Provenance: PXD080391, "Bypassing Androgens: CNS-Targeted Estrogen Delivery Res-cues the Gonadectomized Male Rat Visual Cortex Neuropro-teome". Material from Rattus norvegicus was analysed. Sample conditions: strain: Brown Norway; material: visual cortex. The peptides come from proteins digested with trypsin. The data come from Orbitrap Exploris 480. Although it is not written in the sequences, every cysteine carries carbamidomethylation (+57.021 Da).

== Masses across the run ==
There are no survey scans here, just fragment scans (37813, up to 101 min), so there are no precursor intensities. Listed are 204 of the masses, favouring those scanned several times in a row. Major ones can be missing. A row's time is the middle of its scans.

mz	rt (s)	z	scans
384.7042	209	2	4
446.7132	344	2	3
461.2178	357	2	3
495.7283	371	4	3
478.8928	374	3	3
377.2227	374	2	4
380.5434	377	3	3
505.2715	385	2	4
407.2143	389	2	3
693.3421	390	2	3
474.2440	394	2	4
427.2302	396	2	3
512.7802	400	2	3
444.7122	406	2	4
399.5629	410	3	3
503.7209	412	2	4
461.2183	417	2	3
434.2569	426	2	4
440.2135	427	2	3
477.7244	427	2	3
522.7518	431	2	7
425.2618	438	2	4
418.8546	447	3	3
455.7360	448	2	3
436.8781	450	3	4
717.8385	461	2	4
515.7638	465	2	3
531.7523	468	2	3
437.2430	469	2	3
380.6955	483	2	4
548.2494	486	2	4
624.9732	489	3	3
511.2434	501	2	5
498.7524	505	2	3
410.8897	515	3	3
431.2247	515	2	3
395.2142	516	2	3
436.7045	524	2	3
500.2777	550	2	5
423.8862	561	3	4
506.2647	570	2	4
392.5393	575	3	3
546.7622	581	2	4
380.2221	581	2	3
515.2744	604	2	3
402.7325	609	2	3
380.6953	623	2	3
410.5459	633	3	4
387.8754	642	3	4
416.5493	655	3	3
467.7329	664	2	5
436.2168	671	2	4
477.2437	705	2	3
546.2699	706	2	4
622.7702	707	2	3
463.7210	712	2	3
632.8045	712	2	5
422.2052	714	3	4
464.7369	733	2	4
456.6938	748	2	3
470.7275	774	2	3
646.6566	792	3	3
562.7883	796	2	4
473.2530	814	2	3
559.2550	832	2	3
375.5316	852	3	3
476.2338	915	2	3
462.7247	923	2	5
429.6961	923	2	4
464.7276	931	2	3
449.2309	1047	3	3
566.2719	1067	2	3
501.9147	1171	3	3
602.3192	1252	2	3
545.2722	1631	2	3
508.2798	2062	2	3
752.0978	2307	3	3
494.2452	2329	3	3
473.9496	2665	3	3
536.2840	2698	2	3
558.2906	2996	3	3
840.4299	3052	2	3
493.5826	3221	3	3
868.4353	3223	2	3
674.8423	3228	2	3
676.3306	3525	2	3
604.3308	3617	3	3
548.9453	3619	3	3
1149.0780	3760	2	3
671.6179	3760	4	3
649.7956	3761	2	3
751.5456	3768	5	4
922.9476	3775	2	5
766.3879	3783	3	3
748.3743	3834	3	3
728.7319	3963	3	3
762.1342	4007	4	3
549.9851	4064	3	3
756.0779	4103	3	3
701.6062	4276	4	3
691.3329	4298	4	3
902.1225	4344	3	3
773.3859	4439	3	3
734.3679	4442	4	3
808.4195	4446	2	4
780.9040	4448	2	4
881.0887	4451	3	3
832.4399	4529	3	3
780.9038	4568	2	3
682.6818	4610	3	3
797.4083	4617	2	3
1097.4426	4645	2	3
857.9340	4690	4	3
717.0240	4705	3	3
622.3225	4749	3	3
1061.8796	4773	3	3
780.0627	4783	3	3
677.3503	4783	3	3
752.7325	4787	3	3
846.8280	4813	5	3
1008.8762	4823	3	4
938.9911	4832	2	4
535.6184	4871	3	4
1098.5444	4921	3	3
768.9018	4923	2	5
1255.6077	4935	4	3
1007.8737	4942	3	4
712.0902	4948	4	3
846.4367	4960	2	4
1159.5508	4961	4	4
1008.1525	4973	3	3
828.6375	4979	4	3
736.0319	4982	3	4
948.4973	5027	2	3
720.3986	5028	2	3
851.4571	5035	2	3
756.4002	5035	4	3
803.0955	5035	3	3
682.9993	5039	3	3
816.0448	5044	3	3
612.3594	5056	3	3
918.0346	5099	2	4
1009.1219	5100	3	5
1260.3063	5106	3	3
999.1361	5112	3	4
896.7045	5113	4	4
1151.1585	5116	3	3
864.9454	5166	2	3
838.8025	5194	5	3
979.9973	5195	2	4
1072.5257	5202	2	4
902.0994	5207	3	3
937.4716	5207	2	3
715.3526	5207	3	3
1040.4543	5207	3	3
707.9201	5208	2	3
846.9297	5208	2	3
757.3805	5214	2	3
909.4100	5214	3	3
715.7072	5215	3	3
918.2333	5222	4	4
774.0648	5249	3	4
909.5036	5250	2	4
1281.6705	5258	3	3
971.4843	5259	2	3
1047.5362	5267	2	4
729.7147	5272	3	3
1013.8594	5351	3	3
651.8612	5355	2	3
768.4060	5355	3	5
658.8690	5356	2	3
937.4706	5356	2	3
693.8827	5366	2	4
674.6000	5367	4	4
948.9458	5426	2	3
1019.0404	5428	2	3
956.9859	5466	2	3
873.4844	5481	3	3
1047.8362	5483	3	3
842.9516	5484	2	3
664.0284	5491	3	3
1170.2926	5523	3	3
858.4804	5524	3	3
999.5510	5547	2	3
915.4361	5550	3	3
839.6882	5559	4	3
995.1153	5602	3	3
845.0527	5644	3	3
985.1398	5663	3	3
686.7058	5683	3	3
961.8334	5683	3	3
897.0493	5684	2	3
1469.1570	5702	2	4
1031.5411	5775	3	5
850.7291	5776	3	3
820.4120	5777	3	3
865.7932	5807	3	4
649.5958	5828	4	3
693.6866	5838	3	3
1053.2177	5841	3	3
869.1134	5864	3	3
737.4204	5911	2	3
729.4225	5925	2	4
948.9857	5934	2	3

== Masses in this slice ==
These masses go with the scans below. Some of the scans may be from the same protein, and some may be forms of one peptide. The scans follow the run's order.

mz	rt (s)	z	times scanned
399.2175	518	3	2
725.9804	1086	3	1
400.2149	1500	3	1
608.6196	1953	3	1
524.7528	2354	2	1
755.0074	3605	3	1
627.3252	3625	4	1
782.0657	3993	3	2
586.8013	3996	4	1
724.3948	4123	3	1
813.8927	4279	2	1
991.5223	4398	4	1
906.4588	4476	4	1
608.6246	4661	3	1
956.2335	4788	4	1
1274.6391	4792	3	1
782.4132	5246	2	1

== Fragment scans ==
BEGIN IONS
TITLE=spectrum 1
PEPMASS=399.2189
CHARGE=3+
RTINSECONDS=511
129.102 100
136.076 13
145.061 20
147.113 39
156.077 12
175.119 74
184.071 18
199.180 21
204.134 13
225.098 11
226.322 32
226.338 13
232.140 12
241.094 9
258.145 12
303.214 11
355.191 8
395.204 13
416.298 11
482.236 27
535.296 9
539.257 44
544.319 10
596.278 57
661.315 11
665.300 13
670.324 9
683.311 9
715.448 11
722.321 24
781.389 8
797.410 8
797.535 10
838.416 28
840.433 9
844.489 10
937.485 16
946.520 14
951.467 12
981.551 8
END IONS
Assigned peaks: y1+ = 147.113, y2+ = 204.134, y9+ = 840.433, y1-H2O+ = 129.102, y7-NH3++ = 355.191, y10-H2O+ = 951.467, a2+ = 199.180
Peptide: IIEGGAAHKDGK (strong, 90%)
Source protein: Disks large homolog 1 (Dlg1, Q62696)

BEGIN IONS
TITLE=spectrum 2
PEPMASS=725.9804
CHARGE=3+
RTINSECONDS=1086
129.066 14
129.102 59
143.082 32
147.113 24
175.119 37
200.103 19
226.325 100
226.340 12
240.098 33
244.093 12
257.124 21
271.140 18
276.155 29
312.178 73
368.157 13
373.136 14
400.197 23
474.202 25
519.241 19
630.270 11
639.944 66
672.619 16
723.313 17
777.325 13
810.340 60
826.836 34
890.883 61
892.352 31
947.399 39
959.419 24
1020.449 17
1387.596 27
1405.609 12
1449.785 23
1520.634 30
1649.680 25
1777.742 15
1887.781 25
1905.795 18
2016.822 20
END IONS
Assigned peaks: y1+ = 147.113, y2+ = 276.155, y4+ = 519.241, y6+ = 777.325, y7+ = 892.352, y8+ = 1020.449, y11+ = 1405.609, y12+ = 1520.634, y13+ = 1649.680, y14+ = 1777.742, y15+ = 1905.795, b2+ = 143.082, b3+ = 271.140, y1-H2O+ = 129.102, y5-H2O+ = 630.270, y11-H2O+ = 1387.596, y15-H2O+ = 1887.781, y16-NH3+ = 2016.822, int(QED) = 373.136
Peptide: AAQQQEDQEQKDEENEEK (very strong, 99%)
Source protein: Immunoglobulin-binding protein 1 (Igbp1, O08836)

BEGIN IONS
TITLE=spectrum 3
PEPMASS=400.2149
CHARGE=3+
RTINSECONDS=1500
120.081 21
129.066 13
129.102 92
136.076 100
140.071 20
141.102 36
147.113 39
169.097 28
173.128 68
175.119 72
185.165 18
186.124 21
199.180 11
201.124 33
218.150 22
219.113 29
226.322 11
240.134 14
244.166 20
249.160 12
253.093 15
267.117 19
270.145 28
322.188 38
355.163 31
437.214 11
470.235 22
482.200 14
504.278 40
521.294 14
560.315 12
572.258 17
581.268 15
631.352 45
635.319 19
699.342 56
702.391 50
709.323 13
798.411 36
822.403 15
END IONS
Assigned peaks: y1+ = 175.119, y6+ = 798.411, b2+ = 201.124, b3-H2O+ = 270.145, a2+ = 173.128
Peptide: VTSLGKDWHR (weak, 60%) / another sequence or form (weak, 40%)

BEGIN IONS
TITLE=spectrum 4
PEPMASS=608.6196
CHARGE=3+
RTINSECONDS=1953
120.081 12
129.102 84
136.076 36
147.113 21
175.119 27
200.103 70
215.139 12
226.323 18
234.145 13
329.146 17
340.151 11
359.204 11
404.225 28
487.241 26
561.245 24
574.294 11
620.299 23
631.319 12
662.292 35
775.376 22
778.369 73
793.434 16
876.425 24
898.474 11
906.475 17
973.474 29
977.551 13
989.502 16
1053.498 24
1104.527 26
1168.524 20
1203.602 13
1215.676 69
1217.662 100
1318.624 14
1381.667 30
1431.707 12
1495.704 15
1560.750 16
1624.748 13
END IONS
Assigned peaks: y1+ = 175.119, y4+ = 404.225, y6+ = 620.299, y8+ = 778.369, y10+ = 1053.498, y11+ = 1168.524, y14+ = 1495.704, y15+ = 1624.748, b2+ = 200.103, b3+ = 329.146, y10-CH4SO+ = 989.502, y11-CH4SO+ = 1104.527, y12-CH4SO+ = 1203.602, y13-CH4SO+ = 1318.624, y14-CH4SO+ = 1431.707, y15-CH4SO+ = 1560.750
Peptide: AQELDVDM(+15.99)KSATDSAAR (very strong, 99%)
Source protein: NADH dehydrogenase [ubiquinone] iron-sulfur protein 8, mitochondrial (Ndufs8, A0A8I6AL00)

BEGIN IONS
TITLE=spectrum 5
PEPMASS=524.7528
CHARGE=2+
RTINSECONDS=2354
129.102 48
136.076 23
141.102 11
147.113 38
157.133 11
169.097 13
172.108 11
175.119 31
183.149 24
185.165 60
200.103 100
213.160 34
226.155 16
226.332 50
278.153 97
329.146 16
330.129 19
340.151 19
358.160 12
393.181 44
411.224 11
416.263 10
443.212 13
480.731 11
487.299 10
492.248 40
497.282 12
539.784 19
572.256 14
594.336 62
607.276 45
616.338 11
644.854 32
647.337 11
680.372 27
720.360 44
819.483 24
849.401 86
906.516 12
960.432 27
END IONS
Compared with scan 4, this peptide measures about 775.35 Da lighter. Shared peaks include that scan's b2+ and b3+. Shifted by that mass: that scan's y10+ to 278.153 (y2+ here), y11+ to 393.181 (y3+ here), y14+ to 720.360 (y6+ here), y15+ to 849.401 (y7+ here).
Assigned peaks: y1+ = 147.113, y2+ = 278.153, y3+ = 393.181, y4+ = 492.248, y5+ = 607.276, y6+ = 720.360, y7+ = 849.401, b2+ = 200.103, b3+ = 329.146, y1-H2O+ = 129.102, y8-NH3+ = 960.432, a2+ = 172.108, int(DVD) = 330.129, int(ELD-H2O) = 340.151, int(ELD) = 358.160, int(LDVD) = 443.212
Peptide: AQELDVDMK (very strong, 99%)
Source protein: NADH dehydrogenase [ubiquinone] iron-sulfur protein 8, mitochondrial (Ndufs8, A0A8I6AL00)
Further peaks fit a co-eluting peptide: IVAPIGDSPKPPPQR/3 at m/z 524.64, with y1+ = 175.119, b2+ = 213.160, y4+ = 497.282, y5+ = 594.336, y7+ = 819.483, y8+ = 906.516

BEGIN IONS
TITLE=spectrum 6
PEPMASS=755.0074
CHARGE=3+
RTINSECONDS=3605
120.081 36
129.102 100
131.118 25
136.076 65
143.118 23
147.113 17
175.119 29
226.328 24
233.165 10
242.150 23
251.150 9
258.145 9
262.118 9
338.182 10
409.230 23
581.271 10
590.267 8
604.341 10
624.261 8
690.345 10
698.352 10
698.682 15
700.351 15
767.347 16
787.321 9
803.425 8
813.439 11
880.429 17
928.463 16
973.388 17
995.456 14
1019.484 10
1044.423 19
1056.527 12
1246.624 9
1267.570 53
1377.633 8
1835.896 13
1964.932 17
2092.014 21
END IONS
Assigned peaks: y1+ = 175.119, y3+ = 409.230, y5+ = 700.351, y6+ = 813.439, y7+ = 928.463, y8+ = 1056.527, b2+ = 251.150, b5+ = 624.261, b6+ = 787.321, b8+ = 973.388, b9+ = 1044.423, Imm-Y = 136.076
Peptide: HLEEDYADAYQDLYQPHR (very strong, 99%)
Source protein: Voltage-dependent L-type calcium channel subunit beta-3 (Cacnb3, P54287)

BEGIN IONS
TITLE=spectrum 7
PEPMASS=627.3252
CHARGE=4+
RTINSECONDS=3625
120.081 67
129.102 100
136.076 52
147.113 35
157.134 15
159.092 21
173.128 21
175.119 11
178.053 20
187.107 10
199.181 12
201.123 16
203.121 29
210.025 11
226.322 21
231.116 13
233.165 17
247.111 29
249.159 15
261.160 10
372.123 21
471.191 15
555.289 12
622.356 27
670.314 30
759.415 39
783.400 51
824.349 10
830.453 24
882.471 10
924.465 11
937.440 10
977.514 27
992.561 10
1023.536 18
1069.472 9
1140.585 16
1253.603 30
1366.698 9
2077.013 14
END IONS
Assigned peaks: y1+ = 147.113, y6+ = 622.356, y7+ = 759.415, y8+ = 830.453, y9+ = 977.514, y10+ = 1140.585, y18+ = 2077.013, b2+ = 201.123, b11+ = 1253.603, b12+ = 1366.698, y1-H2O+ = 129.102, a2+ = 173.128, int(LF-CO) = 233.165, int(LF) = 261.160, Imm-F = 120.081, Imm-Y = 136.076
Peptide: ISTKPRDPDNELYFAHGLFSAK (strong, 90%)
Source protein: Phosphatidylinositol-specific phospholipase C, X domain containing 3 (Plcxd3, D4A1H2)

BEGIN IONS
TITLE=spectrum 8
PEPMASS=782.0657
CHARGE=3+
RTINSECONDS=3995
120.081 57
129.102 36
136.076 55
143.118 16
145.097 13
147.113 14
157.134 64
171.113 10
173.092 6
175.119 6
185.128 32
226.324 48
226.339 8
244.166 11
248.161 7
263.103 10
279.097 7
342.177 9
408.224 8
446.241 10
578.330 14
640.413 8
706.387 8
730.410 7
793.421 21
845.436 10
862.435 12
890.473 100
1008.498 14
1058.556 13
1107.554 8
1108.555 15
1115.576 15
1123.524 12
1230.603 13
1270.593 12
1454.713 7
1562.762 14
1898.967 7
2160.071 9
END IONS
Assigned peaks: y1+ = 147.113, y3+ = 408.224, y5+ = 578.330, y6+ = 706.387, y7+ = 793.421, y8+ = 890.473, y19+ = 2160.071, b2+ = 185.128, b13+ = 1454.713, y1-H2O+ = 129.102, a2+ = 157.134, int(GL-CO) = 143.118, int(GL) = 171.113, int(FD) = 263.103, int(DY) = 279.097, Imm-F = 120.081, Imm-Y = 136.076
Peptide: ALFDYDKTKDSGLPSQGLNFK (strong, 90%)
Source protein: Disks large homolog 1 (Dlg1, Q62696)

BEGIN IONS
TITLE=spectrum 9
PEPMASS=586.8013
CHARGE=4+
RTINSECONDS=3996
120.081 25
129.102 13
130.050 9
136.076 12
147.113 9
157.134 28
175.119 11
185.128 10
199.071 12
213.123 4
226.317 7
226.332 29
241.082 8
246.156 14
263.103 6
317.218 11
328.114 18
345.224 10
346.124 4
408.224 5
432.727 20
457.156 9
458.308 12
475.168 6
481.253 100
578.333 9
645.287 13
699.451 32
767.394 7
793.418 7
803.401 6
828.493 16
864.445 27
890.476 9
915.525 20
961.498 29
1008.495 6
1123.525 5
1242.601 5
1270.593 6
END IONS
Same neutral mass as scan 8, in a different charge state and at about the same time. Shared peaks include that scan's b2+, y1+, y3+, y5+, y7+ and y8+.
Assigned peaks: y1+ = 147.113, y3+ = 408.224, y5+ = 578.333, y7+ = 793.418, y8+ = 890.476, b2+ = 185.128, y1-H2O+ = 129.102, b14-H2O++ = 767.394, a2+ = 157.134, Imm-F = 120.081, Imm-Y = 136.076
Peptide: ALFDYDKTKDSGLPSQGLNFK (strong, 90%)
Source protein: Disks large homolog 1 (Dlg1, Q62696)

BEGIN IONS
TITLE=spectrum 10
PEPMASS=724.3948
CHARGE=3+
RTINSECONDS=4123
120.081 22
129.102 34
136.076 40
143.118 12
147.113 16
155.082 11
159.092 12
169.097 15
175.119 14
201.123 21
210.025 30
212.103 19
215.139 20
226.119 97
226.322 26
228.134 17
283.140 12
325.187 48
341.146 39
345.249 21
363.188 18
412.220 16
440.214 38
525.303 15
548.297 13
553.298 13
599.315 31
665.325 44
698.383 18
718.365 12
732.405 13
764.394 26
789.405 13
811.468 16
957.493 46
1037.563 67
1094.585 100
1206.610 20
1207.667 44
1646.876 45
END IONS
Assigned peaks: y1+ = 147.113, y3+ = 363.188, y5+ = 599.315, y6+ = 698.383, y7+ = 811.468, y9+ = 1037.563, y10+ = 1094.585, y11+ = 1207.667, y15+ = 1646.876, b2+ = 201.123, b5+ = 525.303, y1-H2O+ = 129.102, int(PQV) = 325.187, int(PNE) = 341.146, int(SPQV) = 412.220, int(VPNE) = 440.214, int(PNEVL) = 553.298, int(PQVPNE) = 665.325
Peptide: ISPQVPNEVLGPELVHVSEK (very strong, 99%)
Source protein: Disks large homolog 1 (Dlg1, Q62696)

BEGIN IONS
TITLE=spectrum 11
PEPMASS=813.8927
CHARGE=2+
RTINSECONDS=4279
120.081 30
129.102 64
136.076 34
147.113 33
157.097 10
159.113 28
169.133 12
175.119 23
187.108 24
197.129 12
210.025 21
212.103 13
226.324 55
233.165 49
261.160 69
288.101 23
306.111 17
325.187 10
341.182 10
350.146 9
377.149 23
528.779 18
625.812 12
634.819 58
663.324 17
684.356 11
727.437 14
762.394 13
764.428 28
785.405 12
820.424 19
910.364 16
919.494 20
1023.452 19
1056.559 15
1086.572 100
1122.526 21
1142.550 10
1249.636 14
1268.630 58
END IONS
Assigned peaks: y1+ = 175.119, y6+ = 663.324, y7+ = 762.394, y10+ = 1086.572, y11+ = 1249.636, b3+ = 306.111, b4+ = 377.149, b3-H2O+ = 288.101, int(PNL) = 325.187, Imm-Y = 136.076
Peptide: SSMAYPNLVAMASQR at M+1 (strong, 90%)
Source protein: Immunoglobulin-binding protein 1 (Igbp1, O08836)

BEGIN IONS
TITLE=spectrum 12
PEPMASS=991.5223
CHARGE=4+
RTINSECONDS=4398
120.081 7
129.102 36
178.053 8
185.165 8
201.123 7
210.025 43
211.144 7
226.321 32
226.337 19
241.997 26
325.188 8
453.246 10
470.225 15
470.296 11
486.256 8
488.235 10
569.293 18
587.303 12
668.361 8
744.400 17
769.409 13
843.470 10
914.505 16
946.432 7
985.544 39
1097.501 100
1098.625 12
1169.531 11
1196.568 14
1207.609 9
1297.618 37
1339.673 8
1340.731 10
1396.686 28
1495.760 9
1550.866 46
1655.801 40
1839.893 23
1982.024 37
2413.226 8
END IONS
Assigned peaks: y6+ = 744.400, y7+ = 843.470, y8+ = 914.505, y10+ = 1098.625, y12+ = 1340.731, y14+ = 1550.866, b4+ = 470.296, b22+ = 2413.226, y1-H2O+ = 129.102, a2+ = 185.165, prec++ = 1982.024, int(PIN) = 325.188, int(PINQ) = 453.246, int(KEVE) = 486.256, Imm-F = 120.081
Peptide: VLKEVESVTPEHCIFASNTSALPINQIAAVSQRPEK (weak, 60%) / another sequence or form (weak, 40%)
Source protein: Trifunctional enzyme subunit alpha, mitochondrial (Hadha, Q64428), if the peptide is right

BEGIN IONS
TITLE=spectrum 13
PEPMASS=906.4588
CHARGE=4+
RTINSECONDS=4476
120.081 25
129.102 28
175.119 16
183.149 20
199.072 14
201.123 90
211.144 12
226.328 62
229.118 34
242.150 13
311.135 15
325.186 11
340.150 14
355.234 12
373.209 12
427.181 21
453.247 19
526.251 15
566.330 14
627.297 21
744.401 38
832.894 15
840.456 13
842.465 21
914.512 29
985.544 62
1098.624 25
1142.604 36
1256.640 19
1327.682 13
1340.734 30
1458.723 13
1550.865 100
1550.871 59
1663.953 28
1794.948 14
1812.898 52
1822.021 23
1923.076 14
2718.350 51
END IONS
Assigned peaks: y3+ = 373.209, y6+ = 744.401, y8+ = 914.512, y9+ = 985.544, y10+ = 1098.624, y12+ = 1340.734, y14+ = 1550.865, y15+ = 1663.953, y17+ = 1822.021, y18+ = 1923.076, b2+ = 229.118, y1-H2O+ = 129.102, b3-H2O+ = 340.150, b4-H2O+ = 427.181, b5-H2O+ = 526.251, b6-H2O+ = 627.297, a2+ = 201.123, int(LP-CO) = 183.149, int(LP) = 211.144, int(QI) = 242.150, int(PIN) = 325.186, int(IAAV) = 355.234, int(PINQ) = 453.247, int(PINQI) = 566.330, Imm-F = 120.081
Peptide: EVESVTPEHCIFASNTSALPINQIAAVSQRPEK (strong, 90%)
Source protein: Trifunctional enzyme subunit alpha, mitochondrial (Hadha, Q64428)

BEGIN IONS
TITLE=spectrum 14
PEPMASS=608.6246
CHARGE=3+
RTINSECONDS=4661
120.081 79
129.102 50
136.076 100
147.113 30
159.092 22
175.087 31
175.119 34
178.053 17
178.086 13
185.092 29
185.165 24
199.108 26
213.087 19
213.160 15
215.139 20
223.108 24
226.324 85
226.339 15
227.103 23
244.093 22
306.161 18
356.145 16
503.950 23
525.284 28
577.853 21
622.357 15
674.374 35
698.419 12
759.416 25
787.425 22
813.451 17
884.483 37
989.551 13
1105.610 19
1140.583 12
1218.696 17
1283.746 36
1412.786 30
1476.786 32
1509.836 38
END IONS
Compared with scan 7, the neutral mass is about 682.42 Da lighter. Shared peaks include scan 7's y1+, y6+, y7+ and y10+.
Assigned peaks: y1+ = 147.113, y6+ = 622.357, y7+ = 759.416, y10+ = 1140.583, b2+ = 213.087, y1-H2O+ = 129.102, a2+ = 185.092, Imm-F = 120.081, Imm-Y = 136.076
Peptide: DPDNELYFAHGLFSAK (strong, 90%)
Source protein: Phosphatidylinositol-specific phospholipase C, X domain containing 3 (Plcxd3, D4A1H2)

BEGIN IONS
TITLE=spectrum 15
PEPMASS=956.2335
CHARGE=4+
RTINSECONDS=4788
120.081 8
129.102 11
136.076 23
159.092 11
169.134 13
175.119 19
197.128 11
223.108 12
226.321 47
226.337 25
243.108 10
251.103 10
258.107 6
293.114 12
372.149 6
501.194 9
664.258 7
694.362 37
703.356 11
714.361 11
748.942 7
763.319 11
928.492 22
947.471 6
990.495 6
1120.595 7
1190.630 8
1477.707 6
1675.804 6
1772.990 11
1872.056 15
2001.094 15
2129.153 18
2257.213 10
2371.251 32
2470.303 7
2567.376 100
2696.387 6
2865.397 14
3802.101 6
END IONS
Assigned peaks: y1+ = 175.119, y6+ = 703.356, y15+ = 1772.990, y16+ = 1872.056, y17+ = 2001.094, y18+ = 2129.153, y19+ = 2257.213, y20+ = 2371.251, y21+ = 2470.303, y22+ = 2567.376, b3+ = 243.108, b4+ = 372.149, b5+ = 501.194, b6+ = 664.258, b7+ = 763.319, y19-NH3++ = 1120.595, int(PV-CO) = 169.134, int(PV) = 197.128, int(SY-CO) = 223.108, int(SY) = 251.103, int(QE) = 258.107, int(EY) = 293.114, Imm-Y = 136.076
Peptide: GGQEEYVLSYEPVNQQEVNYTRPVIILGPMKDR (very strong, 99%)
Source protein: Disks large homolog 1 (Dlg1, Q62696)

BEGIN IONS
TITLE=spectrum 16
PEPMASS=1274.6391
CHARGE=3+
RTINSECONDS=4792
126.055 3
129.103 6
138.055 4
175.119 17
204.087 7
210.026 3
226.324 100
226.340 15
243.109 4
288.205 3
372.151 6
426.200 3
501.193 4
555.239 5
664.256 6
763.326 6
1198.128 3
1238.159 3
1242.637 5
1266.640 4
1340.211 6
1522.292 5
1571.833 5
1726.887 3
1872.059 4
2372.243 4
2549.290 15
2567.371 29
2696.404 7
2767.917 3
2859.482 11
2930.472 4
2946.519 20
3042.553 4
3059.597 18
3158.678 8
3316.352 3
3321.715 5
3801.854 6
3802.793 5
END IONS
The same neutral mass as scan 15, at another charge and at about the same time. Recurring here: scan 15's b3+, b4+, b5+, b6+, b7+, y1+, y16+ and y22+.
Assigned peaks: y1+ = 175.119, y16+ = 1872.059, y22+ = 2567.371, y23+ = 2696.404, y24+ = 2859.482, y25+ = 2946.519, y26+ = 3059.597, y27+ = 3158.678, y28+ = 3321.715, b3+ = 243.109, b4+ = 372.151, b5+ = 501.193, b6+ = 664.256, b7+ = 763.326, y23-NH3++ = 1340.211, y26-NH3+ = 3042.553
Peptide: GGQEEYVLSYEPVNQQEVNYTRPVIILGPMKDR (strong, 90%)
Source protein: Disks large homolog 1 (Dlg1, Q62696)

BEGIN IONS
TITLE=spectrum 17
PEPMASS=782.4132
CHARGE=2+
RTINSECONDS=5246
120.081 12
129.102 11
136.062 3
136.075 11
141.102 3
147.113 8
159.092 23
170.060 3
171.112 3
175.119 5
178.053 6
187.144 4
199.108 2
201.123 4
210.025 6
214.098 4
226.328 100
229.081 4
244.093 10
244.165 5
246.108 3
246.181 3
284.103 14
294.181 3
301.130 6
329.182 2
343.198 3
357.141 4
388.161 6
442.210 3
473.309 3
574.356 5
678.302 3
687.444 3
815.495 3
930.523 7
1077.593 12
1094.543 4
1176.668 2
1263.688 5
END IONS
Assigned peaks: y1+ = 147.113, y2+ = 246.181, y4+ = 473.309, y5+ = 574.356, y6+ = 687.444, y7+ = 815.495, y8+ = 930.523, y9+ = 1077.593, y10+ = 1176.668, y11+ = 1263.688, b2+ = 301.130, b3+ = 388.161, y1-H2O+ = 129.102, b2-NH3+ = 284.103, int(TQV) = 329.182, int(QLT) = 343.198, Imm-F = 120.081, Imm-W = 159.092
Peptide: WNSVFDQLTQVVK (very strong, 99%)
Source protein: mitogen-activated protein kinase kinase (Map2k4, A0A8I5ZS39)

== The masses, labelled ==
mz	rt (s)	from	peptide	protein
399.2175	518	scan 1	IIEGGAAHKDGK	Dlg1
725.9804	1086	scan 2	AAQQQEDQEQKDEENEEK	Igbp1
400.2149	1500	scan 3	VTSLGKDWHR (uncertain)	-
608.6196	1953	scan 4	AQELDVDM(+15.99)KSATDSAAR	Ndufs8
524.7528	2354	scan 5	AQELDVDMK	Ndufs8
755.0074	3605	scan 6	HLEEDYADAYQDLYQPHR	Cacnb3
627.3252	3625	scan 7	ISTKPRDPDNELYFAHGLFSAK	Plcxd3
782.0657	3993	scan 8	ALFDYDKTKDSGLPSQGLNFK	Dlg1
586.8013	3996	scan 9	ALFDYDKTKDSGLPSQGLNFK	Dlg1
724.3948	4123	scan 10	ISPQVPNEVLGPELVHVSEK	Dlg1
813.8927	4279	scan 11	SSMAYPNLVAMASQR at M+1	Igbp1
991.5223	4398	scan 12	VLKEVESVTPEHCIFASNTSALPINQIAAVSQRPEK (uncertain)	Hadha, if the peptide is right
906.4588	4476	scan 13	EVESVTPEHCIFASNTSALPINQIAAVSQRPEK	Hadha
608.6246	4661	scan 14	DPDNELYFAHGLFSAK	Plcxd3
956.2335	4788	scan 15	GGQEEYVLSYEPVNQQEVNYTRPVIILGPMKDR	Dlg1
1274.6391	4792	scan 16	GGQEEYVLSYEPVNQQEVNYTRPVIILGPMKDR	Dlg1
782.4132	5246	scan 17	WNSVFDQLTQVVK	Map2k4

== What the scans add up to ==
- Scans 1, 8, 9, 10, 15 and 16: 4 peptides of Disks large homolog 1 (Dlg1, Q62696). These scans cover residues 121-140, 352-363, 587-607 and 701-733 of its 911 residues.
- Scans 2 and 11: 2 peptides of Immunoglobulin-binding protein 1 (Igbp1, O08836). These scans cover residues 142-156 and 297-314 of its 340 residues.
- Scans 4 and 5: 2 peptides of NADH dehydrogenase [ubiquinone] iron-sulfur protein 8, mitochondrial (Ndufs8, A0A8I6AL00). These scans cover residues 70-86 of its 239 residues.
- Scans 7 and 14: 2 peptides of Phosphatidylinositol-specific phospholipase C, X domain containing 3 (Plcxd3, D4A1H2). These scans cover residues 99-120 of its 321 residues.